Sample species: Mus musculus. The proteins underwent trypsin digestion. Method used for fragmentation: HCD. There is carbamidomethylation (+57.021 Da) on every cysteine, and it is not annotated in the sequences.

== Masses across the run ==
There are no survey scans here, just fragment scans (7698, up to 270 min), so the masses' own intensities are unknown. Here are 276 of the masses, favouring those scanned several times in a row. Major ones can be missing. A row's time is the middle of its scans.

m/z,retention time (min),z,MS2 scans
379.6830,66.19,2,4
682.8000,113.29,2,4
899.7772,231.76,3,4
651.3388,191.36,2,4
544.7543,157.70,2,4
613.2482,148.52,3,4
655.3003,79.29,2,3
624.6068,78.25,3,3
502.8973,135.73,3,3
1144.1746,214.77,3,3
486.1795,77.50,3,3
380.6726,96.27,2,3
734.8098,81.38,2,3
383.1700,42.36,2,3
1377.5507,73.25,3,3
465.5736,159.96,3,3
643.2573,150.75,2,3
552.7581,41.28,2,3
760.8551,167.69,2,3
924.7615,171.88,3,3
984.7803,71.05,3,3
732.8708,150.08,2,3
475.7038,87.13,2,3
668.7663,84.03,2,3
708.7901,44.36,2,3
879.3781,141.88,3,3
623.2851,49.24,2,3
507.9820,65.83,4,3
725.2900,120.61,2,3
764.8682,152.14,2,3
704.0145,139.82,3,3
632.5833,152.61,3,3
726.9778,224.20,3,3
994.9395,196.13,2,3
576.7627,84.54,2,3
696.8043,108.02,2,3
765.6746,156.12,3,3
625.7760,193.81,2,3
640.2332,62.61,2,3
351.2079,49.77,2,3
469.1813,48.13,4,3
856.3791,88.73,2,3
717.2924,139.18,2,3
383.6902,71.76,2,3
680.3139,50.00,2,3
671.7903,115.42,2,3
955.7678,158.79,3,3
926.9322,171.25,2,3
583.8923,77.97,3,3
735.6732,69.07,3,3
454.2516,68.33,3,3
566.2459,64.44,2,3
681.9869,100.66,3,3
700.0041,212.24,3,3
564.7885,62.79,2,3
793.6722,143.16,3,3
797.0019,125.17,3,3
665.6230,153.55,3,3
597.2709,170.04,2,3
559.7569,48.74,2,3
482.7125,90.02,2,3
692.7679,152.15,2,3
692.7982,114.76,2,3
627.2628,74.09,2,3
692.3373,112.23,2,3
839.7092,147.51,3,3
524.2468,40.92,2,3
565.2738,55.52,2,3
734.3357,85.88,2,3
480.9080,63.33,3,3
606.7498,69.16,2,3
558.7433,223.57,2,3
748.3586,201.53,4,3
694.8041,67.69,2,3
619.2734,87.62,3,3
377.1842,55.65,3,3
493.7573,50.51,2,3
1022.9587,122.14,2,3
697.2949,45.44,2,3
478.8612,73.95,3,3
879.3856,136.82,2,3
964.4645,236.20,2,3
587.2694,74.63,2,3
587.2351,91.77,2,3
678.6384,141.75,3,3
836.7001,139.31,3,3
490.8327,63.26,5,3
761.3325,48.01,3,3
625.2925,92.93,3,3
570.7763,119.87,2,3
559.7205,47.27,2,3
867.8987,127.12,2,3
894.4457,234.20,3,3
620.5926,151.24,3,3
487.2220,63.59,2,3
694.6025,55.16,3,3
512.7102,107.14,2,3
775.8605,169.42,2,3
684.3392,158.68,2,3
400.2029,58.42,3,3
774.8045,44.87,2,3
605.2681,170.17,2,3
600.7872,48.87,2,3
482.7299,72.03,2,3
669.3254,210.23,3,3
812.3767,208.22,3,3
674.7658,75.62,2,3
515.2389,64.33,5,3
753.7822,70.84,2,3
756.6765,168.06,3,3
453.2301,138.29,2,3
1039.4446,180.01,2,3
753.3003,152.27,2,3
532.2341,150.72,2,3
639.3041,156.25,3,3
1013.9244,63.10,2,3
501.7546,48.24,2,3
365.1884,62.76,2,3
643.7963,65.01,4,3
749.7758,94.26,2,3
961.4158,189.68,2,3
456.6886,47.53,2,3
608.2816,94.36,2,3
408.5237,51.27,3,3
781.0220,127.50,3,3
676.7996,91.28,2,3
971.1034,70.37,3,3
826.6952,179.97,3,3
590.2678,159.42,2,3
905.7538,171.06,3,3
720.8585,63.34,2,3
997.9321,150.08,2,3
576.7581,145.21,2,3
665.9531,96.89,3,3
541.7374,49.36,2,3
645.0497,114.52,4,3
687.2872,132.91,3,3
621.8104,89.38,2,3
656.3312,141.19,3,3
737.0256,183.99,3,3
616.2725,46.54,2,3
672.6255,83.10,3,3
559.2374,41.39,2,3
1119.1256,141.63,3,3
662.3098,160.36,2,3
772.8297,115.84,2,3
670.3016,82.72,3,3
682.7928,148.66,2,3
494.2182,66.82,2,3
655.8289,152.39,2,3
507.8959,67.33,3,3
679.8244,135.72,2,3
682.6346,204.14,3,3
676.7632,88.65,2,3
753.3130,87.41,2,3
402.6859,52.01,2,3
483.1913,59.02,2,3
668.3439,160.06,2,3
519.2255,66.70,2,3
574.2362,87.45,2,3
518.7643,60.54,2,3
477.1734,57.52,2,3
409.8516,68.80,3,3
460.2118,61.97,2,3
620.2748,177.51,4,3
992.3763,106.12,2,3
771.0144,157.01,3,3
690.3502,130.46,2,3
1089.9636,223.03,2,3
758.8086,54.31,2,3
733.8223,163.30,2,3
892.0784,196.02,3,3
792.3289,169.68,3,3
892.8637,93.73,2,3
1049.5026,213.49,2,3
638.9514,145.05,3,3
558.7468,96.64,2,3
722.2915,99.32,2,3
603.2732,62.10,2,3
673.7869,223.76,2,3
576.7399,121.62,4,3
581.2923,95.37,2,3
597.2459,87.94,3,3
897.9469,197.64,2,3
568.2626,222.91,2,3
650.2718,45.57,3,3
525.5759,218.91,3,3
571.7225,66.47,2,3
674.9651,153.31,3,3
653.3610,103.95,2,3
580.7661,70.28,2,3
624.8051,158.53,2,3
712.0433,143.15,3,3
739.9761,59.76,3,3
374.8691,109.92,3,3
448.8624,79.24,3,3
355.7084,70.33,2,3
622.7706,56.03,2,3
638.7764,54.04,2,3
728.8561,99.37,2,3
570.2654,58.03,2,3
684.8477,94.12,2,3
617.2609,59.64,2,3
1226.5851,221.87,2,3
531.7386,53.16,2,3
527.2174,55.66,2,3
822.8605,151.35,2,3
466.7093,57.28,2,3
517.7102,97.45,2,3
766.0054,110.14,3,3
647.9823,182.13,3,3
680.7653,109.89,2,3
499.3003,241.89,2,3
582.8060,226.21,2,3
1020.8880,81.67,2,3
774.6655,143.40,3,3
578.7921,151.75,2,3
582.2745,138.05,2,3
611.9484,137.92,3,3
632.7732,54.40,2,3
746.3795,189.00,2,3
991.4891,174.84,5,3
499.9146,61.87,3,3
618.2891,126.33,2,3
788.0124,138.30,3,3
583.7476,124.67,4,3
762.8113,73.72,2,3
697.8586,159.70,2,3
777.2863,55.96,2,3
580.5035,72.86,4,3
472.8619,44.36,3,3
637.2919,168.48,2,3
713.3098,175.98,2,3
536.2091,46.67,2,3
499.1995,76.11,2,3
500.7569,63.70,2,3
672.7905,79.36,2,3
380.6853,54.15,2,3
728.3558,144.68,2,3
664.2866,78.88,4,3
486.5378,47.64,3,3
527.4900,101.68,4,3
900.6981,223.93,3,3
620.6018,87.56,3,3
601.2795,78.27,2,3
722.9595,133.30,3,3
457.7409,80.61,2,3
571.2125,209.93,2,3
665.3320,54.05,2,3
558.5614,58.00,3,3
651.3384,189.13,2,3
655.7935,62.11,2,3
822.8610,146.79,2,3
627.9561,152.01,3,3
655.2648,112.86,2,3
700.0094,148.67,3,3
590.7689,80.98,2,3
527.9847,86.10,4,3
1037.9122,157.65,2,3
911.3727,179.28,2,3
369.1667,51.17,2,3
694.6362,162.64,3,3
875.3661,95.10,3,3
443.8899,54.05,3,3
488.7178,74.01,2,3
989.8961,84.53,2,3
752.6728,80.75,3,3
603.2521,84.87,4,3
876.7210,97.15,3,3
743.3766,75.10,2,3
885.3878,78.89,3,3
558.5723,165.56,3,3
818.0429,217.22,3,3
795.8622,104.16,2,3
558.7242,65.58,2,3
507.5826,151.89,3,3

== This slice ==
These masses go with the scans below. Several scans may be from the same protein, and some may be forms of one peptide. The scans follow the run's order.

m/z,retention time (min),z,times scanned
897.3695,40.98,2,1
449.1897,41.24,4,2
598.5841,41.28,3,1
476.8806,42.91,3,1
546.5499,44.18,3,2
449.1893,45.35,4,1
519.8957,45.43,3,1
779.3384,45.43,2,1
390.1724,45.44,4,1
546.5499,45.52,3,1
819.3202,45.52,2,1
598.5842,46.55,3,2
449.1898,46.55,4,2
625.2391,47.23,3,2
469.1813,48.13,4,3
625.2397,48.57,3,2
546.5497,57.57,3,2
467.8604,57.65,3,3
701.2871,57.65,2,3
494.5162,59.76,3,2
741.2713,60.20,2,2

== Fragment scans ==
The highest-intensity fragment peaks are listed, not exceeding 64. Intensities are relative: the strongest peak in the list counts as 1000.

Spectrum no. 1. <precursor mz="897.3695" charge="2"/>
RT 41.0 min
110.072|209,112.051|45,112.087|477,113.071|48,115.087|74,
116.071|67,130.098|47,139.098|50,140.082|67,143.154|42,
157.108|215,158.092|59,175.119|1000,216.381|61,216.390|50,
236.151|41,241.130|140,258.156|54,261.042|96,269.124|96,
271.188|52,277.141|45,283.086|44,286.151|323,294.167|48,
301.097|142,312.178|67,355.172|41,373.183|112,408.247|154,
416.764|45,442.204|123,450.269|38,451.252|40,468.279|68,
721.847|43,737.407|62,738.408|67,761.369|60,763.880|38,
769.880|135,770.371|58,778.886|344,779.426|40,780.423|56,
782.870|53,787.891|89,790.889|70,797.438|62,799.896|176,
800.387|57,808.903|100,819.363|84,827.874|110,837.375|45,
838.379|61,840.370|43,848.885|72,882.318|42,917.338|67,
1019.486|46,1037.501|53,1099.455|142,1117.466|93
Top hit: RESS(+79.97)VYDIS(+79.97)EHRR (prob. 60%); alternatively RESSVY(+79.97)DIS(+79.97)EHRR (prob. 20%); alternatively RESS(+79.97)VY(+79.97)DISEHRR (prob. 5%); alternatively RES(+79.97)SVYDIS(+79.97)EHRR (prob. 5%)
The doubt is over which residue is modified.
From: Glutamate receptor ionotropic, NMDA 2B (Grin2b, Q01097)
Matched peaks under the best match:
* 110.072 = imm. H
* 112.087 = imm. R-NH3
* 157.108 = y1-H2O
* 158.092 = y1-NH3
* 175.119 = y1
* 258.156 = a2
* 269.124 = b2-NH3
* 286.151 = b2
* 355.172 = b3-H2O
* 373.183 = b3
* 442.204 = b4-H3PO4
* 450.269 = y3-H2O
* 451.252 = y3-NH3
* 468.279 = y3
* 779.426 = y6-H3PO4
* 819.363 = b7-H3PO4
* 917.338 = b7
* 1099.455 = b9-H3PO4

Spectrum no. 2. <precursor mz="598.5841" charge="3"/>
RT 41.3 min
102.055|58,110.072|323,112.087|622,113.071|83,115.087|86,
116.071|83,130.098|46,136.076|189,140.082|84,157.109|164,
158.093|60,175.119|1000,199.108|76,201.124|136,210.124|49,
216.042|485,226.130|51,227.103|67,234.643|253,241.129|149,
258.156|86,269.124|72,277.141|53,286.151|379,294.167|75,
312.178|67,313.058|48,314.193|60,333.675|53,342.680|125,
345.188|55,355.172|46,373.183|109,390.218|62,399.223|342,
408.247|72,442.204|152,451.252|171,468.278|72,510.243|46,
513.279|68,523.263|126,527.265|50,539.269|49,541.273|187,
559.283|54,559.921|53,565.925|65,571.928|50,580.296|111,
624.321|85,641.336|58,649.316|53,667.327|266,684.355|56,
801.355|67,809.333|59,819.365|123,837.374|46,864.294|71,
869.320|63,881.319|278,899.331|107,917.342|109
Top hit: RESS(+79.97)VY(+79.97)DISEHRR (prob. 90%); alternatively RES(+79.97)SVY(+79.97)DISEHRR (prob. 5%)
The doubt is over which residue is modified.
From: Glutamate receptor ionotropic, NMDA 2B (Grin2b, Q01097)
Matched peaks under the best match:
* 102.055 = imm. E
* 110.072 = imm. H
* 112.087 = imm. R-NH3
* 136.076 = imm. Y
* 157.109 = y1-H2O
* 158.093 = y1-NH3
* 175.119 = y1
* 201.124 = internal IS
* 216.042 = imm. Y(ph)
* 226.130 = y3-NH3++
* 234.643 = y3++
* 258.156 = a2
* 269.124 = b2-NH3
* 286.151 = b2
* 294.167 = internal HR
* 314.193 = y2-NH3
* 333.675 = y5-H2O++
* 342.680 = y5++
* 345.188 = a3
* 355.172 = b3-H2O
* 373.183 = b3
* 390.218 = y6-H2O++
* 399.223 = y6++
* 442.204 = b4-H3PO4
* 451.252 = y3-NH3
* 468.278 = y3
* 510.243 = internal SEHR
* 541.273 = b5-H3PO4
* 565.925 = precursor-H3PO4+++
* 580.296 = y4-NH3
* 667.327 = y5-NH3
* 684.355 = y5
* 899.331 = b7-H3PO4

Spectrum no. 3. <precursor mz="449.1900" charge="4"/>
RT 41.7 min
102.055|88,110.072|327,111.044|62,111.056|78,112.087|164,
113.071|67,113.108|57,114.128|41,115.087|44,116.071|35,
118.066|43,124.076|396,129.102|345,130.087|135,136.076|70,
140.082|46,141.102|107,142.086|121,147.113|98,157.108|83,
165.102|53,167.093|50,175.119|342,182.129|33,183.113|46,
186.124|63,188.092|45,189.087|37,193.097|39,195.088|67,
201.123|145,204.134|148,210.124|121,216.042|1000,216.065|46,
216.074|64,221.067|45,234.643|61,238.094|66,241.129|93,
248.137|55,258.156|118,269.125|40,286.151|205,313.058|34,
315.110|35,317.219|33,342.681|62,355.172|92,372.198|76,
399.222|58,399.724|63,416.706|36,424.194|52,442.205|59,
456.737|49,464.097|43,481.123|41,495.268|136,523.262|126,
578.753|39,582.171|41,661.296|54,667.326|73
Same neutral mass as scan 2, in a different charge state and at about the same time. A modification may sit on another residue here, which would move the fragments between the two sites. The peaks in common include scan 2's b2, y1, y3++, y5++ and y6++.
Top hit: RES(+79.97)SVY(+79.97)DISEHRR (prob. 65%); alternatively RESS(+79.97)VY(+79.97)DISEHRR (prob. 30%)
The doubt is over which residue is modified.
From: Glutamate receptor ionotropic, NMDA 2B (Grin2b, Q01097)
Matched peaks under the best match:
* 102.055 = imm. E
* 110.072 = imm. H
* 112.087 = imm. R-NH3
* 136.076 = imm. Y
* 157.108 = y1-H2O
* 175.119 = y1
* 216.042 = imm. Y(ph)
* 234.643 = y3++
* 258.156 = a2
* 269.125 = b2-NH3
* 286.151 = b2
* 342.681 = y5++
* 355.172 = b3-H3PO4
* 399.222 = y6++
* 442.205 = b4-H3PO4
* 456.737 = y7++
* 667.326 = y5-NH3

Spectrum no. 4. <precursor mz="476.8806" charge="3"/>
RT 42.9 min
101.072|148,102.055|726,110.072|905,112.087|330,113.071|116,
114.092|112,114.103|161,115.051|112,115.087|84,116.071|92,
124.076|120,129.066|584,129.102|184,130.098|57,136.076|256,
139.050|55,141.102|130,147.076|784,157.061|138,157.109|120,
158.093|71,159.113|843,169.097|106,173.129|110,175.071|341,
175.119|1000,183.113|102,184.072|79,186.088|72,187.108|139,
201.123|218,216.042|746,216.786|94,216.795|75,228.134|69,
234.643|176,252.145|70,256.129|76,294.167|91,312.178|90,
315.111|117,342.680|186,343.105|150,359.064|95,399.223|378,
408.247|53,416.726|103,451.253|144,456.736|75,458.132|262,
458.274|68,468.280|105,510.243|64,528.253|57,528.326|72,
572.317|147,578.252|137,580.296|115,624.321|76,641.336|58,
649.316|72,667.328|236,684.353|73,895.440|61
Relative to scan 2, this peptide measures about 365.11 Da lighter. Recurring here: scan 2's y1, y3, y3++, y5, y5++ and y6++.
Top hit: SSVY(+79.97)DISEHRR (prob. 98%)
From: Glutamate receptor ionotropic, NMDA 2B (Grin2b, Q01097)
Matched peaks:
* 102.055 = imm. E
* 110.072 = imm. H
* 112.087 = imm. R-NH3
* 136.076 = imm. Y
* 147.076 = a2
* 157.061 = b2-H2O
* 157.109 = y1-H2O
* 158.093 = y1-NH3
* 159.113 = internal SV-CO
* 169.097 = internal SV-H2O
* 173.129 = internal IS-CO
* 175.071 = b2
* 175.119 = y1
* 183.113 = internal IS-H2O
* 187.108 = internal SV
* 201.123 = internal IS
* 216.042 = imm. Y(ph)
* 234.643 = y3++
* 256.129 = b3-H2O
* 294.167 = internal HR
* 315.111 = internal VY(+79.97)-CO
* 342.680 = y5++
* 343.105 = internal VY(+79.97)
* 359.064 = internal Y(+79.97)D
* 399.223 = y6++
* 451.253 = y3-NH3
* 456.736 = y7++
* 458.132 = internal VY(+79.97)D
* 468.280 = y3
* 510.243 = internal SEHR
* 578.252 = y8++
* 580.296 = y4-NH3
* 667.328 = y5-NH3
* 684.353 = y5
* 895.440 = y7-NH3

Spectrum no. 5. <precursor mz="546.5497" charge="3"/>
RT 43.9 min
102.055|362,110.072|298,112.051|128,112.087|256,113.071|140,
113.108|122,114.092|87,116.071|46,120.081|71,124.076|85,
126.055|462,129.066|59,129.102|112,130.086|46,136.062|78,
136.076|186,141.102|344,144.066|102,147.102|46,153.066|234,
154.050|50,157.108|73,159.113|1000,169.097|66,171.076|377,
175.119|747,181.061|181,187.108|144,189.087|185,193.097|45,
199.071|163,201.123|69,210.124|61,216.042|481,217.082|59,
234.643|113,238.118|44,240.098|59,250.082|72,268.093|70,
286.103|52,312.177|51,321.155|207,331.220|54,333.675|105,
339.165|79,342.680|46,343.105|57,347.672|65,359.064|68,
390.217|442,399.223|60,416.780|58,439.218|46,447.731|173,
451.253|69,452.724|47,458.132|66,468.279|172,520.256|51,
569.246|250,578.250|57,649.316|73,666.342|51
Against scan 2, this peptide measures about 156.10 Da lighter. Recurring here: that scan's y1, y3 and y3++. Moved by the same mass: scan 2's b3 to 217.082 (b2 here).
Top hit: ESSVY(+79.97)DIS(+79.97)EHRR (prob. 85%); alternatively ESS(+79.97)VYDIS(+79.97)EHRR (prob. 5%)
The doubt is over which residue is modified.
From: Glutamate receptor ionotropic, NMDA 2B (Grin2b, Q01097)
Matched peaks under the best match:
* 102.055 = a1
* 110.072 = imm. H
* 112.087 = imm. R-NH3
* 136.076 = imm. Y
* 157.108 = y1-H2O
* 175.119 = y1
* 189.087 = a2
* 199.071 = b2-H2O
* 216.042 = imm. Y(ph)
* 217.082 = b2
* 234.643 = y3++
* 286.103 = b3-H2O
* 331.220 = y2
* 333.675 = y5-H3PO4++
* 390.217 = y6-H3PO4++
* 447.731 = y7-H3PO4++
* 451.253 = y3-NH3
* 458.132 = internal VY(+79.97)D
* 468.279 = y3
* 569.246 = y8-H3PO4++
* 666.342 = y5-H3PO4

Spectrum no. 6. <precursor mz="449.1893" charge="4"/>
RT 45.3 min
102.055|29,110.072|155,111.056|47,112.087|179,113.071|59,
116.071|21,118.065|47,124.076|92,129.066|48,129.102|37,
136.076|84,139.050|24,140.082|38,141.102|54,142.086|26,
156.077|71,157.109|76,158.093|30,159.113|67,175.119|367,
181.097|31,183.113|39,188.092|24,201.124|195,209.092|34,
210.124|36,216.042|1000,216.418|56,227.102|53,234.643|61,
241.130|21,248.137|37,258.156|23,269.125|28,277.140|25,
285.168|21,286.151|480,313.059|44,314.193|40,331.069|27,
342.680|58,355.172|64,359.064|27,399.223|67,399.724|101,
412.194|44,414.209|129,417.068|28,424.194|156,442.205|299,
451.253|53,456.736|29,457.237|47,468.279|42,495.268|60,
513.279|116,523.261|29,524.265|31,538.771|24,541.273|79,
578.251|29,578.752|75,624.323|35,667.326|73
Same neutral mass as scan 2, in a different charge state, but 4 min later. A modification may sit on another residue here, which would move the fragments between the two sites. Shared peaks include that scan's b2, y1, y3, y3++, y5++ and y6++.
Top hit: RES(+79.97)SVY(+79.97)DISEHRR (prob. 60%); alternatively RESS(+79.97)VY(+79.97)DISEHRR (prob. 35%)
The doubt is over which residue is modified.
From: Glutamate receptor ionotropic, NMDA 2B (Grin2b, Q01097)
Matched peaks under the best match:
* 102.055 = imm. E
* 110.072 = imm. H
* 112.087 = imm. R-NH3
* 136.076 = imm. Y
* 157.109 = y1-H2O
* 158.093 = y1-NH3
* 175.119 = y1
* 216.042 = imm. Y(ph)
* 234.643 = y3++
* 258.156 = a2
* 269.125 = b2-NH3
* 286.151 = b2
* 314.193 = y2-NH3
* 342.680 = y5++
* 355.172 = b3-H3PO4
* 399.223 = y6++
* 442.205 = b4-H3PO4
* 451.253 = y3-NH3
* 456.736 = y7++
* 468.279 = y3
* 541.273 = b5-H3PO4
* 578.251 = y8++
* 667.326 = y5-NH3

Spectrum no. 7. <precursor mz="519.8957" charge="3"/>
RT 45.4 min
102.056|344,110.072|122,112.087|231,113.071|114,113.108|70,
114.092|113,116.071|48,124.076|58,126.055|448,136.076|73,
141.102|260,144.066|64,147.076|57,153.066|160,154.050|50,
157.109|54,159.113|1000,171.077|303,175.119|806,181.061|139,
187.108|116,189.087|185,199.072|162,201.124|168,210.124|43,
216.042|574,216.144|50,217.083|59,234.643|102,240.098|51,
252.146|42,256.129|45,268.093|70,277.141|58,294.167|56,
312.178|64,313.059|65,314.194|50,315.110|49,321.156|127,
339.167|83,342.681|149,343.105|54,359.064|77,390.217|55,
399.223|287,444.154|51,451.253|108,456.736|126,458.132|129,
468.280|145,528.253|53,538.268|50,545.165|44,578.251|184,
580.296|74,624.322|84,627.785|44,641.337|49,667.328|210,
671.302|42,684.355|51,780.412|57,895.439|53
Against scan 5, the neutral mass is about 79.96 Da lighter. The peaks in common include that scan's b2, y1, y3 and y3++.
Top hit: ESSVY(+79.97)DISEHRR (prob. 98%)
From: Glutamate receptor ionotropic, NMDA 2B (Grin2b, Q01097)
Matched peaks:
* 102.056 = a1
* 110.072 = imm. H
* 112.087 = imm. R-NH3
* 136.076 = imm. Y
* 157.109 = y1-H2O
* 175.119 = y1
* 189.087 = a2
* 199.072 = b2-H2O
* 216.042 = imm. Y(ph)
* 217.083 = b2
* 234.643 = y3++
* 314.194 = y2-NH3
* 342.681 = y5++
* 390.217 = y6-H2O++
* 399.223 = y6++
* 451.253 = y3-NH3
* 456.736 = y7++
* 458.132 = internal VY(+79.97)D
* 468.280 = y3
* 545.165 = internal SVY(+79.97)D
* 578.251 = y8++
* 580.296 = y4-NH3
* 627.785 = y9++
* 667.328 = y5-NH3
* 671.302 = y10++
* 684.355 = y5
* 780.412 = y6-NH3
* 895.439 = y7-NH3

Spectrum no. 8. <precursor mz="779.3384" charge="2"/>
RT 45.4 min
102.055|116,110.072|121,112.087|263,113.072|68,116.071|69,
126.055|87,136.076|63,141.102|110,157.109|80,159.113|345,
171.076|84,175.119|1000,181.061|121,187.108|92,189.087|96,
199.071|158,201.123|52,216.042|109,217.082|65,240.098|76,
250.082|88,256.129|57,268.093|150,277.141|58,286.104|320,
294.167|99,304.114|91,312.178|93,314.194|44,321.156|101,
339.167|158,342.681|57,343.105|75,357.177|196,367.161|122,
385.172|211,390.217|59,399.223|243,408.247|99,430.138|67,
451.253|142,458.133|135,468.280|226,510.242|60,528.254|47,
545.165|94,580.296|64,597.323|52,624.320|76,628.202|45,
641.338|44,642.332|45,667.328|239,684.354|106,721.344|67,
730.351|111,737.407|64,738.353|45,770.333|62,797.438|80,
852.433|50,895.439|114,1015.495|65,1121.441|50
Same neutral mass as scan 7, at another charge and at about the same time. Shared peaks include that scan's b2, y1, y3, y5 and y6++.
Top hit: ESSVY(+79.97)DISEHRR (prob. 85%); alternatively ESS(+79.97)VYDISEHRR (prob. 10%)
The doubt is over which residue is modified.
From: Glutamate receptor ionotropic, NMDA 2B (Grin2b, Q01097)
Matched peaks under the best match:
* 102.055 = a1
* 110.072 = imm. H
* 112.087 = imm. R-NH3
* 136.076 = imm. Y
* 157.109 = y1-H2O
* 159.113 = internal SV-CO
* 175.119 = y1
* 187.108 = internal SV
* 189.087 = a2
* 199.071 = b2-H2O
* 201.123 = internal IS
* 216.042 = imm. Y(ph)
* 217.082 = b2
* 286.104 = b3-H2O
* 294.167 = internal HR
* 304.114 = b3
* 314.194 = y2-NH3
* 343.105 = internal VY(+79.97)
* 385.172 = b4-H2O
* 390.217 = y6-H2O++
* 399.223 = y6++
* 430.138 = internal SVY(+79.97)
* 451.253 = y3-NH3
* 458.133 = internal VY(+79.97)D
* 468.280 = y3
* 510.242 = internal SEHR
* 545.165 = internal SVY(+79.97)D
* 580.296 = y4-NH3
* 597.323 = y4
* 628.202 = b5-H2O
* 667.328 = y5-NH3
* 684.354 = y5
* 730.351 = precursor-H3PO4++
* 770.333 = precursor-H2O++
* 797.438 = y6
* 895.439 = y7-NH3

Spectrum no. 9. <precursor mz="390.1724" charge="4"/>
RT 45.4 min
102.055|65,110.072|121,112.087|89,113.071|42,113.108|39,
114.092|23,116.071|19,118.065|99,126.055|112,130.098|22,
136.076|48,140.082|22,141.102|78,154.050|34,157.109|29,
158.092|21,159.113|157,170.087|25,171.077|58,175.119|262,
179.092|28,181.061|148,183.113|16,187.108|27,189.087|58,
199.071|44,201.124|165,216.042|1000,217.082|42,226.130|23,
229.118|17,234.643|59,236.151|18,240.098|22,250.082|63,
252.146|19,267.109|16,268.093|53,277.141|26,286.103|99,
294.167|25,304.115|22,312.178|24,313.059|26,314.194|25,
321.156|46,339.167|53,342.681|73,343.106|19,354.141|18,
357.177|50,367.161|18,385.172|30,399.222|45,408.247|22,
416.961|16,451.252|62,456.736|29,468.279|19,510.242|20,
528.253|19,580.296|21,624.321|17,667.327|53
Same neutral mass as scan 8, at another charge and at about the same time. Shared peaks include scan 8's b2, b3, y1, y3 and y6++.
Top hit: ESSVY(+79.97)DISEHRR (prob. 90%); alternatively ESS(+79.97)VYDISEHRR (prob. 5%)
The doubt is over which residue is modified.
From: Glutamate receptor ionotropic, NMDA 2B (Grin2b, Q01097)
Matched peaks under the best match:
* 102.055 = a1
* 110.072 = imm. H
* 112.087 = imm. R-NH3
* 136.076 = imm. Y
* 157.109 = y1-H2O
* 158.092 = y1-NH3
* 175.119 = y1
* 189.087 = a2
* 199.071 = b2-H2O
* 216.042 = imm. Y(ph)
* 217.082 = b2
* 226.130 = y3-NH3++
* 234.643 = y3++
* 286.103 = b3-H2O
* 304.115 = b3
* 314.194 = y2-NH3
* 342.681 = y5++
* 354.141 = internal SEH
* 385.172 = b4-H2O
* 399.222 = y6++
* 451.252 = y3-NH3
* 456.736 = y7++
* 468.279 = y3
* 510.242 = internal SEHR
* 580.296 = y4-NH3
* 667.327 = y5-NH3

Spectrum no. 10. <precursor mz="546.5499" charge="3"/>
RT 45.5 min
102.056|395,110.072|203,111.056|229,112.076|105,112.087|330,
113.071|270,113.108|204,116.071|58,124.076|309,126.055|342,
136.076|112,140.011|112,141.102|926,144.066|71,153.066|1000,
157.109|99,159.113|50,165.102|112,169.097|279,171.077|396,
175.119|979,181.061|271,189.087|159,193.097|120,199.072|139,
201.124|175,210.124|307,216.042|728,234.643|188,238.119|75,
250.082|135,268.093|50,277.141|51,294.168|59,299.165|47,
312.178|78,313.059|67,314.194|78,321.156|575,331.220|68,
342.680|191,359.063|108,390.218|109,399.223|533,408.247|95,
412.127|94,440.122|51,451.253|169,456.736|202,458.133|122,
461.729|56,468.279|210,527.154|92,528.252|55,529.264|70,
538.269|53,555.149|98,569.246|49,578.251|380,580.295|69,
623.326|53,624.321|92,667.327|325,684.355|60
The same precursor as scan 5, but 2 min later. A modification may sit on another residue here, which would move the fragments between the two sites. Shared peaks include scan 5's y1, y2, y3 and y3++.
Top hit: ES(+79.97)SVY(+79.97)DISEHRR (prob. 55%); alternatively ESS(+79.97)VY(+79.97)DISEHRR (prob. 40%)
The doubt is over which residue is modified.
From: Glutamate receptor ionotropic, NMDA 2B (Grin2b, Q01097)
Matched peaks under the best match:
* 102.056 = a1
* 110.072 = imm. H
* 112.087 = imm. R-NH3
* 136.076 = imm. Y
* 157.109 = y1-H2O
* 175.119 = y1
* 199.072 = b2-H3PO4
* 216.042 = imm. Y(ph)
* 234.643 = y3++
* 299.165 = y4++
* 314.194 = y2-NH3
* 331.220 = y2
* 342.680 = y5++
* 390.218 = y6-H2O++
* 399.223 = y6++
* 451.253 = y3-NH3
* 456.736 = y7++
* 458.133 = internal VY(+79.97)D
* 468.279 = y3
* 569.246 = y8-H2O++
* 578.251 = y8++
* 580.295 = y4-NH3
* 667.327 = y5-NH3
* 684.355 = y5

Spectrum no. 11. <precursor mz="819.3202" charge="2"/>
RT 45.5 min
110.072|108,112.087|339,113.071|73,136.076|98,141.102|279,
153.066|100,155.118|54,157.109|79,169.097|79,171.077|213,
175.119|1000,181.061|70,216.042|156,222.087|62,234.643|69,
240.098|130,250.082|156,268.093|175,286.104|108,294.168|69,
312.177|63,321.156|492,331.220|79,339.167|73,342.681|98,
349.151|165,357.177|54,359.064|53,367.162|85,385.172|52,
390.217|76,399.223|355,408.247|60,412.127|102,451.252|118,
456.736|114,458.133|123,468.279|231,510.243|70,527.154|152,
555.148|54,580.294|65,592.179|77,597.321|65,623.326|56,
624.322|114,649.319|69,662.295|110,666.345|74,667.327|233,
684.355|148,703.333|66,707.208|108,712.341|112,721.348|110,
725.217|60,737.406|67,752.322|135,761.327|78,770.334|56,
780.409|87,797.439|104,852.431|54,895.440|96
Same neutral mass as scan 5, at another charge, but 2 min later. A modification may sit on another residue here, which would move the fragments between the two sites. The peaks in common include scan 5's y1, y2 and y3.
Top hit: ESS(+79.97)VY(+79.97)DISEHRR (prob. 95%); alternatively ES(+79.97)SVY(+79.97)DISEHRR (prob. 5%)
The doubt is over which residue is modified.
From: Glutamate receptor ionotropic, NMDA 2B (Grin2b, Q01097)
Matched peaks under the best match:
* 110.072 = imm. H
* 112.087 = imm. R-NH3
* 136.076 = imm. Y
* 157.109 = y1-H2O
* 175.119 = y1
* 216.042 = imm. Y(ph)
* 286.104 = b3-H3PO4
* 294.168 = internal HR
* 331.220 = y2
* 359.064 = internal Y(+79.97)D
* 385.172 = b4-H3PO4
* 390.217 = y6-H2O++
* 399.223 = y6++
* 451.252 = y3-NH3
* 456.736 = y7++
* 458.133 = internal VY(+79.97)D
* 468.279 = y3
* 510.243 = internal SEHR
* 580.294 = y4-NH3
* 597.321 = y4
* 662.295 = y10-H3PO4++
* 666.345 = y5-H2O
* 667.327 = y5-NH3
* 684.355 = y5
* 770.334 = precursor-H3PO4++
* 780.409 = y6-NH3
* 797.439 = y6
* 895.440 = y7-NH3

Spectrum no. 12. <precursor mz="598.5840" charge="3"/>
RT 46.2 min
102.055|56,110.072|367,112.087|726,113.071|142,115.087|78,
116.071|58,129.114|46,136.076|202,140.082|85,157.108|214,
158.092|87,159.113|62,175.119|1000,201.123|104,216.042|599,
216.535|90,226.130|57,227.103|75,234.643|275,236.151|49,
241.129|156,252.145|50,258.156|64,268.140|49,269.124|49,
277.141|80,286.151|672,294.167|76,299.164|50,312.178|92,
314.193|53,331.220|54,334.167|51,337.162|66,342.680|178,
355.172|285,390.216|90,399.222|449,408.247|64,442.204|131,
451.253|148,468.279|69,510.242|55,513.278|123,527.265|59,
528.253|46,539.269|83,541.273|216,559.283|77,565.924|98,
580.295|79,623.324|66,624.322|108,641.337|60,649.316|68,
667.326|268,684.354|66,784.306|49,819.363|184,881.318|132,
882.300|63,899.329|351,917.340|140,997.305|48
Same precursor as scan 2, but 5 min later. A modification may sit on another residue here, which would move the fragments between the two sites. The peaks in common include scan 2's b2, y1, y3, y3++, y5, y5++ and y6++.
Top hit: RES(+79.97)SVY(+79.97)DISEHRR (prob. 55%); alternatively RESS(+79.97)VY(+79.97)DISEHRR (prob. 40%)
The doubt is over which residue is modified.
From: Glutamate receptor ionotropic, NMDA 2B (Grin2b, Q01097)
Matched peaks under the best match:
* 102.055 = imm. E
* 110.072 = imm. H
* 112.087 = imm. R-NH3
* 129.114 = a1
* 136.076 = imm. Y
* 157.108 = y1-H2O
* 158.092 = y1-NH3
* 175.119 = y1
* 201.123 = internal IS
* 216.042 = imm. Y(ph)
* 226.130 = y3-NH3++
* 234.643 = y3++
* 258.156 = a2
* 268.140 = b2-H2O
* 269.124 = b2-NH3
* 286.151 = b2
* 294.167 = internal HR
* 299.164 = y4++
* 314.193 = y2-NH3
* 331.220 = y2
* 334.167 = y5-NH3++
* 342.680 = y5++
* 355.172 = b3-H3PO4
* 390.216 = y6-H2O++
* 399.222 = y6++
* 442.204 = b4-H3PO4
* 451.253 = y3-NH3
* 468.279 = y3
* 510.242 = internal SEHR
* 541.273 = b5-H3PO4
* 565.924 = precursor-H3PO4+++
* 580.295 = y4-NH3
* 667.326 = y5-NH3
* 684.354 = y5
* 784.306 = b6-H3PO4
* 899.329 = b7-H3PO4
* 997.305 = b7

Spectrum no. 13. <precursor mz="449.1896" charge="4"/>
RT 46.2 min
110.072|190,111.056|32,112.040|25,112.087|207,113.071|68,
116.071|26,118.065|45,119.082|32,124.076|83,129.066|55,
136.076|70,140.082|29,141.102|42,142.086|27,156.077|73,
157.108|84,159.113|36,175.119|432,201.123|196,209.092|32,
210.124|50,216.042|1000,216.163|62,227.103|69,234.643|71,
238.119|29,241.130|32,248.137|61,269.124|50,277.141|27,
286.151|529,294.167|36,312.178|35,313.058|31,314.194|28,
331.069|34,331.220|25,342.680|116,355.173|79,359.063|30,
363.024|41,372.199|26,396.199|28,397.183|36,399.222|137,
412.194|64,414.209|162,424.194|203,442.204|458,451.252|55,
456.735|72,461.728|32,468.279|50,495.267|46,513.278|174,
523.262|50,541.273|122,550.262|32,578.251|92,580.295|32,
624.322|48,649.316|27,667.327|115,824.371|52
Same neutral mass as scan 2, in a different charge state, but 5 min later. A modification may sit on another residue here, which would move the fragments between the two sites. The peaks in common include scan 2's b2, y1, y3, y3++, y5++ and y6++.
Top hit: RES(+79.97)SVY(+79.97)DISEHRR (prob. 60%); alternatively RESS(+79.97)VY(+79.97)DISEHRR (prob. 40%)
The doubt is over which residue is modified.
From: Glutamate receptor ionotropic, NMDA 2B (Grin2b, Q01097)
Matched peaks under the best match:
* 110.072 = imm. H
* 112.087 = imm. R-NH3
* 136.076 = imm. Y
* 157.108 = y1-H2O
* 175.119 = y1
* 201.123 = internal IS
* 216.042 = imm. Y(ph)
* 234.643 = y3++
* 269.124 = b2-NH3
* 286.151 = b2
* 294.167 = internal HR
* 314.194 = y2-NH3
* 331.069 = internal Y(+79.97)D-CO
* 331.220 = y2
* 342.680 = y5++
* 355.173 = b3-H3PO4
* 359.063 = internal Y(+79.97)D
* 399.222 = y6++
* 442.204 = b4-H3PO4
* 451.252 = y3-NH3
* 456.735 = y7++
* 468.279 = y3
* 541.273 = b5-H3PO4
* 578.251 = y8++
* 580.295 = y4-NH3
* 667.327 = y5-NH3

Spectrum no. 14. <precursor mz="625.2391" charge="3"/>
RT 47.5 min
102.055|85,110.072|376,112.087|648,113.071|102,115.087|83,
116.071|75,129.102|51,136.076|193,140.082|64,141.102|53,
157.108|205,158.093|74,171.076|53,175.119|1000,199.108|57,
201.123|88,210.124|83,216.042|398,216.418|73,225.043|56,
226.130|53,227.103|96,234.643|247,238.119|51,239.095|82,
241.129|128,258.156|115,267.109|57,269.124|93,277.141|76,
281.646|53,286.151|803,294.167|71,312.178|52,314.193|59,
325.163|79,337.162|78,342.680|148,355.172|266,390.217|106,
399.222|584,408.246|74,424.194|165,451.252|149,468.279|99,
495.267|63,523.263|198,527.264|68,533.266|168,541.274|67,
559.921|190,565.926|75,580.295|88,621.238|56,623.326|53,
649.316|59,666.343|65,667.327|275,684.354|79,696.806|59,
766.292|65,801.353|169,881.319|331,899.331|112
Compared with scan 2, the neutral mass is about 79.97 Da heavier. The peaks in common include scan 2's b2, y1, y3, y3++, y5, y5++ and y6++.
Top hit: RES(+79.97)S(+79.97)VY(+79.97)DISEHRR (prob. 95%)
From: Glutamate receptor ionotropic, NMDA 2B (Grin2b, Q01097)
Matched peaks:
* 102.055 = imm. E
* 110.072 = imm. H
* 112.087 = imm. R-NH3
* 136.076 = imm. Y
* 157.108 = y1-H2O
* 158.093 = y1-NH3
* 175.119 = y1
* 201.123 = internal IS
* 216.042 = imm. Y(ph)
* 226.130 = y3-NH3++
* 234.643 = y3++
* 258.156 = a2
* 267.109 = internal EH
* 269.124 = b2-NH3
* 286.151 = b2
* 294.167 = internal HR
* 314.193 = y2-NH3
* 342.680 = y5++
* 355.172 = b3-H3PO4
* 390.217 = y6-H2O++
* 399.222 = y6++
* 451.252 = y3-NH3
* 468.279 = y3
* 580.295 = y4-NH3
* 621.238 = b5-H3PO4
* 666.343 = y5-H2O
* 667.327 = y5-NH3
* 684.354 = y5

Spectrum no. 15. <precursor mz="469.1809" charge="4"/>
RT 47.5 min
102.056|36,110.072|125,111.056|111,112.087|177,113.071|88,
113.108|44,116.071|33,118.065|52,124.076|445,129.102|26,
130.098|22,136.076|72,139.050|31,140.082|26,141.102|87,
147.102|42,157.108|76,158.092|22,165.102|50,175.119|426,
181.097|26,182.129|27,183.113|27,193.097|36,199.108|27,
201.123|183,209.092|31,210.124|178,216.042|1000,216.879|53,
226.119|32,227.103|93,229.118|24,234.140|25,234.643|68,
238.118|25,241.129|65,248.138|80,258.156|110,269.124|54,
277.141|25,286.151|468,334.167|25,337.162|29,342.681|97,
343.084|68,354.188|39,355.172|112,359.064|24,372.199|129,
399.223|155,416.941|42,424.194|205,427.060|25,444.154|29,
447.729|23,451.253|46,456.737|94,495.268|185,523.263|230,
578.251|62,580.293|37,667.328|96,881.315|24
Same neutral mass as scan 14, at another charge and at about the same time. Shared peaks include that scan's b2, y1, y3++, y5++ and y6++.
Top hit: RES(+79.97)S(+79.97)VY(+79.97)DISEHRR (prob. 98%)
From: Glutamate receptor ionotropic, NMDA 2B (Grin2b, Q01097)
Matched peaks:
* 102.056 = imm. E
* 110.072 = imm. H
* 112.087 = imm. R-NH3
* 136.076 = imm. Y
* 157.108 = y1-H2O
* 158.092 = y1-NH3
* 175.119 = y1
* 216.042 = imm. Y(ph)
* 234.643 = y3++
* 258.156 = a2
* 269.124 = b2-NH3
* 286.151 = b2
* 334.167 = y5-NH3++
* 342.681 = y5++
* 355.172 = b3-H3PO4
* 399.223 = y6++
* 447.729 = y7-H2O++
* 451.253 = y3-NH3
* 456.737 = y7++
* 578.251 = y8++
* 580.293 = y4-NH3
* 667.328 = y5-NH3

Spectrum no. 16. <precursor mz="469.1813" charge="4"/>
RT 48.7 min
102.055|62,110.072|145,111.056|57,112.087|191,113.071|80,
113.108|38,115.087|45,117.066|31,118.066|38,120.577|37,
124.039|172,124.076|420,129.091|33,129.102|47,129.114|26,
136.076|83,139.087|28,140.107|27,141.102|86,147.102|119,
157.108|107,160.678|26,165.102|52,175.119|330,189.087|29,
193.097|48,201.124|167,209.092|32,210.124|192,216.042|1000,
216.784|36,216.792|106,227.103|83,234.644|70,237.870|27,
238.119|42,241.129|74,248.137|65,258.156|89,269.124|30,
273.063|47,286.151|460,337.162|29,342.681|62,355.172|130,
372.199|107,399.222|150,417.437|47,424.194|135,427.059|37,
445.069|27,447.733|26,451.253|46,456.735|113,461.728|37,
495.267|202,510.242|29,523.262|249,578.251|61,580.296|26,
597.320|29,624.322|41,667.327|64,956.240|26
Same neutral mass as scan 14, in a different charge state. The peaks in common include scan 14's b2, y1, y3++, y5++ and y6++.
Top hit: RES(+79.97)S(+79.97)VY(+79.97)DISEHRR (prob. 98%)
From: Glutamate receptor ionotropic, NMDA 2B (Grin2b, Q01097)
Matched peaks:
* 102.055 = imm. E
* 110.072 = imm. H
* 112.087 = imm. R-NH3
* 129.114 = a1
* 136.076 = imm. Y
* 157.108 = y1-H2O
* 175.119 = y1
* 216.042 = imm. Y(ph)
* 234.644 = y3++
* 258.156 = a2
* 269.124 = b2-NH3
* 286.151 = b2
* 342.681 = y5++
* 355.172 = b3-H3PO4
* 399.222 = y6++
* 447.733 = y7-H2O++
* 451.253 = y3-NH3
* 456.735 = y7++
* 510.242 = internal SEHR
* 578.251 = y8++
* 580.296 = y4-NH3
* 597.320 = y4
* 667.327 = y5-NH3

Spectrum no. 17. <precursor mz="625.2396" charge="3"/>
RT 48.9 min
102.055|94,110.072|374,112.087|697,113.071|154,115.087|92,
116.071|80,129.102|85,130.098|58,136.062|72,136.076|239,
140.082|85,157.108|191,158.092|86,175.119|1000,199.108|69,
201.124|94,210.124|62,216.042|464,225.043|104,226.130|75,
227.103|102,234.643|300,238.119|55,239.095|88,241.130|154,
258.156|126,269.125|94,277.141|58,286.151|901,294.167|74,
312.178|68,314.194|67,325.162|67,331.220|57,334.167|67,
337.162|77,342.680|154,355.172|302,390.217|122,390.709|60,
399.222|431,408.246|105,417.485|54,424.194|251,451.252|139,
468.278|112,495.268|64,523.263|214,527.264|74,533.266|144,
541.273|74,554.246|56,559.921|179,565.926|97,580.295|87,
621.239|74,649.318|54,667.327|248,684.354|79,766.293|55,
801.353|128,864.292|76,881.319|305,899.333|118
The same neutral mass as scan 16, in a different charge state and at about the same time. The peaks in common include that scan's b2, y1, y3++, y5++ and y6++.
Top hit: RES(+79.97)S(+79.97)VY(+79.97)DISEHRR (prob. 95%)
From: Glutamate receptor ionotropic, NMDA 2B (Grin2b, Q01097)
Matched peaks:
* 102.055 = imm. E
* 110.072 = imm. H
* 112.087 = imm. R-NH3
* 136.076 = imm. Y
* 157.108 = y1-H2O
* 158.092 = y1-NH3
* 175.119 = y1
* 201.124 = internal IS
* 216.042 = imm. Y(ph)
* 226.130 = y3-NH3++
* 234.643 = y3++
* 258.156 = a2
* 269.125 = b2-NH3
* 286.151 = b2
* 294.167 = internal HR
* 314.194 = y2-NH3
* 331.220 = y2
* 334.167 = y5-NH3++
* 342.680 = y5++
* 355.172 = b3-H3PO4
* 390.217 = y6-H2O++
* 390.709 = y6-NH3++
* 399.222 = y6++
* 451.252 = y3-NH3
* 468.278 = y3
* 580.295 = y4-NH3
* 621.239 = b5-H3PO4
* 667.327 = y5-NH3
* 684.354 = y5

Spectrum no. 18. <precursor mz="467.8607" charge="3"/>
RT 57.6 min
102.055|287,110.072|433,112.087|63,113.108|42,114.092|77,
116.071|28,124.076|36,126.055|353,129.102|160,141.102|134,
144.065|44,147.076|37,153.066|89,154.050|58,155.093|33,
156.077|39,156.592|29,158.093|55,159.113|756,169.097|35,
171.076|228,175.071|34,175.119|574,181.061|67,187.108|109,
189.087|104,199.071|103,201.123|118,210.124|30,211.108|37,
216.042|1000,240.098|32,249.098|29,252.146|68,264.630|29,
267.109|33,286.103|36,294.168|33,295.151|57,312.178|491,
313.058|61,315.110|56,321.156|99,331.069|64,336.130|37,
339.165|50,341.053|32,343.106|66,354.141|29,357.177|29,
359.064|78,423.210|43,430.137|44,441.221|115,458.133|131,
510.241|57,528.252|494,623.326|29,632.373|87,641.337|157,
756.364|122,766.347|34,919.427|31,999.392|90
Compared with scan 9, this peptide measures about 156.10 Da lighter. Recurring here: scan 9's y1. Shifted by that mass, divided by the ion's charge: scan 9's y3 to 312.178 (y2 here), y3++ to 156.592 (y2++ here), y5++ to 264.630 (y4++ here).
Top hit: ESSVY(+79.97)DISEHR (prob. 60%); alternatively ESS(+79.97)VYDISEHR (prob. 20%); alternatively ES(+79.97)SVYDISEHR (prob. 15%)
The doubt is over which residue is modified.
From: Glutamate receptor ionotropic, NMDA 2B (Grin2b, Q01097)
Matched peaks under the best match:
* 102.055 = a1
* 110.072 = imm. H
* 112.087 = imm. R-NH3
* 147.076 = internal SS-CO
* 156.592 = y2++
* 158.093 = y1-NH3
* 159.113 = internal SV-CO
* 169.097 = internal SV-H2O
* 175.071 = internal SS
* 175.119 = y1
* 187.108 = internal SV
* 189.087 = a2
* 199.071 = b2-H2O
* 201.123 = internal IS
* 216.042 = imm. Y(ph)
* 249.098 = internal EH-H2O
* 264.630 = y4++
* 267.109 = internal EH
* 286.103 = b3-H2O
* 294.168 = y2-H2O
* 295.151 = y2-NH3
* 312.178 = y2
* 315.110 = internal VY(+79.97)-CO
* 331.069 = internal Y(+79.97)D-CO
* 336.130 = internal SEH-H2O
* 343.106 = internal VY(+79.97)
* 354.141 = internal SEH
* 359.064 = internal Y(+79.97)D
* 423.210 = y3-H2O
* 430.137 = internal SVY(+79.97)
* 441.221 = y3
* 458.133 = internal VY(+79.97)D
* 510.241 = y4-H2O
* 528.252 = y4
* 623.326 = y5-H2O
* 641.337 = y5
* 756.364 = y6
* 999.392 = y7

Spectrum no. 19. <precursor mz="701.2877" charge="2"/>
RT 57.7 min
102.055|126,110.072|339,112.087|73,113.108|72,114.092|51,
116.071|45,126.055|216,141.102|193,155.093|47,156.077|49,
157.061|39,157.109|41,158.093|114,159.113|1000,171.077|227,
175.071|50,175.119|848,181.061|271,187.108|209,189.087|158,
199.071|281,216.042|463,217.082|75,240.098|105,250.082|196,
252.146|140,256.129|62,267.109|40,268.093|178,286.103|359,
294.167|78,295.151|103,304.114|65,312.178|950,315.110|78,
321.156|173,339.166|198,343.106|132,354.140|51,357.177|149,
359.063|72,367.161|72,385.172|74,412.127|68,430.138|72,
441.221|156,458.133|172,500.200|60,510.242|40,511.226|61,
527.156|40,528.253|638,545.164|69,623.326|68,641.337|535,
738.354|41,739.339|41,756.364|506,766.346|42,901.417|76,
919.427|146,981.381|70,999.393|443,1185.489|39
Relative to scan 9, the neutral mass is about 156.10 Da lighter. Recurring here: that scan's b2, b3 and y1. Moved by the same mass: scan 9's y3 to 312.178 (y2 here).
Top hit: ESSVY(+79.97)DISEHR (prob. 99%)
From: Glutamate receptor ionotropic, NMDA 2B (Grin2b, Q01097)
Matched peaks:
* 102.055 = a1
* 110.072 = imm. H
* 112.087 = imm. R-NH3
* 157.061 = internal SS-H2O
* 157.109 = y1-H2O
* 158.093 = y1-NH3
* 159.113 = internal SV-CO
* 175.071 = internal SS
* 175.119 = y1
* 187.108 = internal SV
* 189.087 = a2
* 199.071 = b2-H2O
* 216.042 = imm. Y(ph)
* 217.082 = b2
* 267.109 = internal EH
* 286.103 = b3-H2O
* 294.167 = y2-H2O
* 295.151 = y2-NH3
* 304.114 = b3
* 312.178 = y2
* 315.110 = internal VY(+79.97)-CO
* 343.106 = internal VY(+79.97)
* 354.140 = internal SEH
* 359.063 = internal Y(+79.97)D
* 385.172 = b4-H2O
* 412.127 = internal SVY(+79.97)-H2O
* 430.138 = internal SVY(+79.97)
* 441.221 = y3
* 458.133 = internal VY(+79.97)D
* 500.200 = y7++
* 510.242 = y4-H2O
* 511.226 = y4-NH3
* 528.253 = y4
* 545.164 = internal SVY(+79.97)D
* 623.326 = y5-H2O
* 641.337 = y5
* 738.354 = y6-H2O
* 739.339 = y6-NH3
* 756.364 = y6
* 981.381 = y7-H2O
* 999.393 = y7
* 1185.489 = y9

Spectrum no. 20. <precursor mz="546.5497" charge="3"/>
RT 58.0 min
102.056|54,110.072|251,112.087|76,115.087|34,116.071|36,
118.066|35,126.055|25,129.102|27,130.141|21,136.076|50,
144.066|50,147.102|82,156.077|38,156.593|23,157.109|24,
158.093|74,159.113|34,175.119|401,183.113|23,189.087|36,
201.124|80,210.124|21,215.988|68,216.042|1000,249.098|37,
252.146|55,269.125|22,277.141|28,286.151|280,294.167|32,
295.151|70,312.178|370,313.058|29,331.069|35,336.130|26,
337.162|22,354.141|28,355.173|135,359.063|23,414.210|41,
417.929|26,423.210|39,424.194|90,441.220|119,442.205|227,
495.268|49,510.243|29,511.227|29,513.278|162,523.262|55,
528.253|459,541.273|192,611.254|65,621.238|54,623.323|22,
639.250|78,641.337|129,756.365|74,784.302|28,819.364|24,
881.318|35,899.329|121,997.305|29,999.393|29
Relative to scan 2, the neutral mass is about 156.10 Da lighter. Shared peaks include scan 2's b2 and y1. Moved by the same mass, divided by the ion's charge: scan 2's y3 to 312.178 (y2 here), y3++ to 156.593 (y2++ here), y5 to 528.253 (y4 here).
Top hit: RES(+79.97)SVY(+79.97)DISEHR (prob. 90%); alternatively RESS(+79.97)VY(+79.97)DISEHR (prob. 10%)
The doubt is over which residue is modified.
From: Glutamate receptor ionotropic, NMDA 2B (Grin2b, Q01097)
Matched peaks under the best match:
* 102.056 = imm. E
* 110.072 = imm. H
* 112.087 = imm. R-NH3
* 136.076 = imm. Y
* 156.593 = y2++
* 157.109 = y1-H2O
* 158.093 = y1-NH3
* 175.119 = y1
* 183.113 = internal IS-H2O
* 201.124 = internal IS
* 216.042 = imm. Y(ph)
* 269.125 = b2-NH3
* 286.151 = b2
* 294.167 = y2-H2O
* 295.151 = y2-NH3
* 312.178 = y2
* 331.069 = internal Y(+79.97)D-CO
* 336.130 = internal SEH-H2O
* 354.141 = internal SEH
* 355.173 = b3-H3PO4
* 359.063 = internal Y(+79.97)D
* 423.210 = y3-H2O
* 424.194 = y3-NH3
* 441.220 = y3
* 442.205 = b4-H3PO4
* 510.243 = y4-H2O
* 511.227 = y4-NH3
* 528.253 = y4
* 541.273 = b5-H3PO4
* 611.254 = a5
* 621.238 = b5-H2O
* 623.323 = y5-H2O
* 639.250 = b5
* 641.337 = y5
* 756.365 = y6
* 784.302 = b6-H3PO4
* 899.329 = b7-H3PO4
* 997.305 = b7
* 999.393 = y7

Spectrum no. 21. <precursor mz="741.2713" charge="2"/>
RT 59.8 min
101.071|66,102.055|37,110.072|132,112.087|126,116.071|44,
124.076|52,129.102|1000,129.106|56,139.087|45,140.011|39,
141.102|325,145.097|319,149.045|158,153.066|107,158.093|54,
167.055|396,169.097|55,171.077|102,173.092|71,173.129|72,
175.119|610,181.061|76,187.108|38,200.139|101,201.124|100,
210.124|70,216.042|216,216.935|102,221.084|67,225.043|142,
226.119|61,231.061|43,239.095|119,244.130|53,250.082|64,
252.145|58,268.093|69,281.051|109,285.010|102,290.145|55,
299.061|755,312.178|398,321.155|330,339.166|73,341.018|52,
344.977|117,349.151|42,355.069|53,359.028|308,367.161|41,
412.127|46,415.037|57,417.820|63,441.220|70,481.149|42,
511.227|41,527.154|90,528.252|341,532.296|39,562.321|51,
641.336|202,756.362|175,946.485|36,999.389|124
Compared with scan 19, this peptide measures about 79.97 Da heavier. The peaks in common include scan 19's y1, y2, y3, y4, y5, y6 and y7.
Top hit: ES(+79.97)SVY(+79.97)DISEHR (prob. 70%); alternatively ESS(+79.97)VY(+79.97)DISEHR (prob. 25%)
The doubt is over which residue is modified.
From: Glutamate receptor ionotropic, NMDA 2B (Grin2b, Q01097)
Matched peaks under the best match:
* 102.055 = a1
* 110.072 = imm. H
* 112.087 = imm. R-NH3
* 158.093 = y1-NH3
* 175.119 = y1
* 216.042 = imm. Y(ph)
* 312.178 = y2
* 441.220 = y3
* 511.227 = y4-NH3
* 528.252 = y4
* 641.336 = y5
* 756.362 = y6
* 999.389 = y7

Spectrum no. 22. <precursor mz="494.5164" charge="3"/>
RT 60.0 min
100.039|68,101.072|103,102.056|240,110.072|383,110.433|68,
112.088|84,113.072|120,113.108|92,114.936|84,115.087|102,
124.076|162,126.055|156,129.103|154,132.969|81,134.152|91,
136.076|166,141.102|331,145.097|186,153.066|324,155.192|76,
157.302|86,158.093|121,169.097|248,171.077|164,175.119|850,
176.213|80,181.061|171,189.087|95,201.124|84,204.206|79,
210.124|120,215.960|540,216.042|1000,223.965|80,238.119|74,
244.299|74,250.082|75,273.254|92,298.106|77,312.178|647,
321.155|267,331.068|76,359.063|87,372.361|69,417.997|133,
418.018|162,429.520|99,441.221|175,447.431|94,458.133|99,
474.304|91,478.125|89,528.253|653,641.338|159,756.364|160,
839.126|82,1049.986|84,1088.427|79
Compared with scan 19, this peptide measures about 79.97 Da heavier. The peaks in common include scan 19's y1, y2, y3, y4, y5 and y6.
Top hit: ESS(+79.97)VY(+79.97)DISEHR (prob. 55%); alternatively ES(+79.97)SVY(+79.97)DISEHR (prob. 30%); alternatively ES(+79.97)S(+79.97)VYDISEHR (prob. 10%)
The doubt is over which residue is modified.
From: Glutamate receptor ionotropic, NMDA 2B (Grin2b, Q01097)
Matched peaks under the best match:
* 102.056 = a1
* 110.072 = imm. H
* 112.088 = imm. R-NH3
* 136.076 = imm. Y
* 158.093 = y1-NH3
* 175.119 = y1
* 189.087 = a2
* 216.042 = imm. Y(ph)
* 312.178 = y2
* 441.221 = y3
* 458.133 = internal VY(+79.97)D
* 528.253 = y4
* 641.338 = y5
* 756.364 = y6

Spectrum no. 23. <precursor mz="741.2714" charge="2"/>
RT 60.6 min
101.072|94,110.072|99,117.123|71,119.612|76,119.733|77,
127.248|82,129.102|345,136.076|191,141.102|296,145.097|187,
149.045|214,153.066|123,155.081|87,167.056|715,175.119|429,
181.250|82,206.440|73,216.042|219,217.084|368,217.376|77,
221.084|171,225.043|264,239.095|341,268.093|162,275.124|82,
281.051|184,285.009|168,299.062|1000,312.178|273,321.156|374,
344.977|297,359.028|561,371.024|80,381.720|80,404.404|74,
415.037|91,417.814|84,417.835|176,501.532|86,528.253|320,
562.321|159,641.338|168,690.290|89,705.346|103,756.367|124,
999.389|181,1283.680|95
Compared with scan 19, the neutral mass is about 79.97 Da heavier. The peaks in common include scan 19's b2, y1, y2, y4, y5, y6 and y7.
Top hit: ESS(+79.97)VY(+79.97)DISEHR (prob. 55%); alternatively ES(+79.97)SVY(+79.97)DISEHR (prob. 40%)
The doubt is over which residue is modified.
From: Glutamate receptor ionotropic, NMDA 2B (Grin2b, Q01097)
Matched peaks under the best match:
* 110.072 = imm. H
* 136.076 = imm. Y
* 175.119 = y1
* 216.042 = imm. Y(ph)
* 217.084 = b2
* 312.178 = y2
* 528.253 = y4
* 641.338 = y5
* 756.367 = y6
* 999.389 = y7

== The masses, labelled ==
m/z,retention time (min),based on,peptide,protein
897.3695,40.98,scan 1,RESS(+79.97)VYDIS(+79.97)EHRR (site uncertain),Grin2b
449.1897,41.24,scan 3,RES(+79.97)SVY(+79.97)DISEHRR (site uncertain),Grin2b
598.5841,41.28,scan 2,RESS(+79.97)VY(+79.97)DISEHRR (site uncertain),Grin2b
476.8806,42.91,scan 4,SSVY(+79.97)DISEHRR,Grin2b
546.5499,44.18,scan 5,ESSVY(+79.97)DIS(+79.97)EHRR (site uncertain),Grin2b
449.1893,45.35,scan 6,RES(+79.97)SVY(+79.97)DISEHRR (site uncertain),Grin2b
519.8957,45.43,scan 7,ESSVY(+79.97)DISEHRR,Grin2b
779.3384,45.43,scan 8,ESSVY(+79.97)DISEHRR (site uncertain),Grin2b
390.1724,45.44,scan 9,ESSVY(+79.97)DISEHRR (site uncertain),Grin2b
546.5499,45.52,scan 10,ES(+79.97)SVY(+79.97)DISEHRR (site uncertain),Grin2b
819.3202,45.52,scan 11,ESS(+79.97)VY(+79.97)DISEHRR (site uncertain),Grin2b
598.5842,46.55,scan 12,RES(+79.97)SVY(+79.97)DISEHRR (site uncertain),Grin2b
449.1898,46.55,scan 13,RES(+79.97)SVY(+79.97)DISEHRR (site uncertain),Grin2b
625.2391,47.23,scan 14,RES(+79.97)S(+79.97)VY(+79.97)DISEHRR,Grin2b
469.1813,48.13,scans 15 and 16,RES(+79.97)S(+79.97)VY(+79.97)DISEHRR,Grin2b
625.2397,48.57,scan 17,RES(+79.97)S(+79.97)VY(+79.97)DISEHRR,Grin2b
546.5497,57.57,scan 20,RES(+79.97)SVY(+79.97)DISEHR (site uncertain),Grin2b
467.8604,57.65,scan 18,ESSVY(+79.97)DISEHR (site uncertain),Grin2b
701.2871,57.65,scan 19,ESSVY(+79.97)DISEHR,Grin2b
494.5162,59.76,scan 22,ESS(+79.97)VY(+79.97)DISEHR (site uncertain),Grin2b
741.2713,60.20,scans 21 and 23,ES(+79.97)SVY(+79.97)DISEHR (site uncertain),Grin2b

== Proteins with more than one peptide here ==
- Scans 1, 2, 3, 4, 5, 6, 7, 8, 9, 10, 11, 12, 13, 14, 15, 16, 17, 18, 19, 20, 21, 22 and 23: 5 peptides of Glutamate receptor ionotropic, NMDA 2B (Grin2b, Q01097). These scans cover residues 927-939 of its 1482 residues.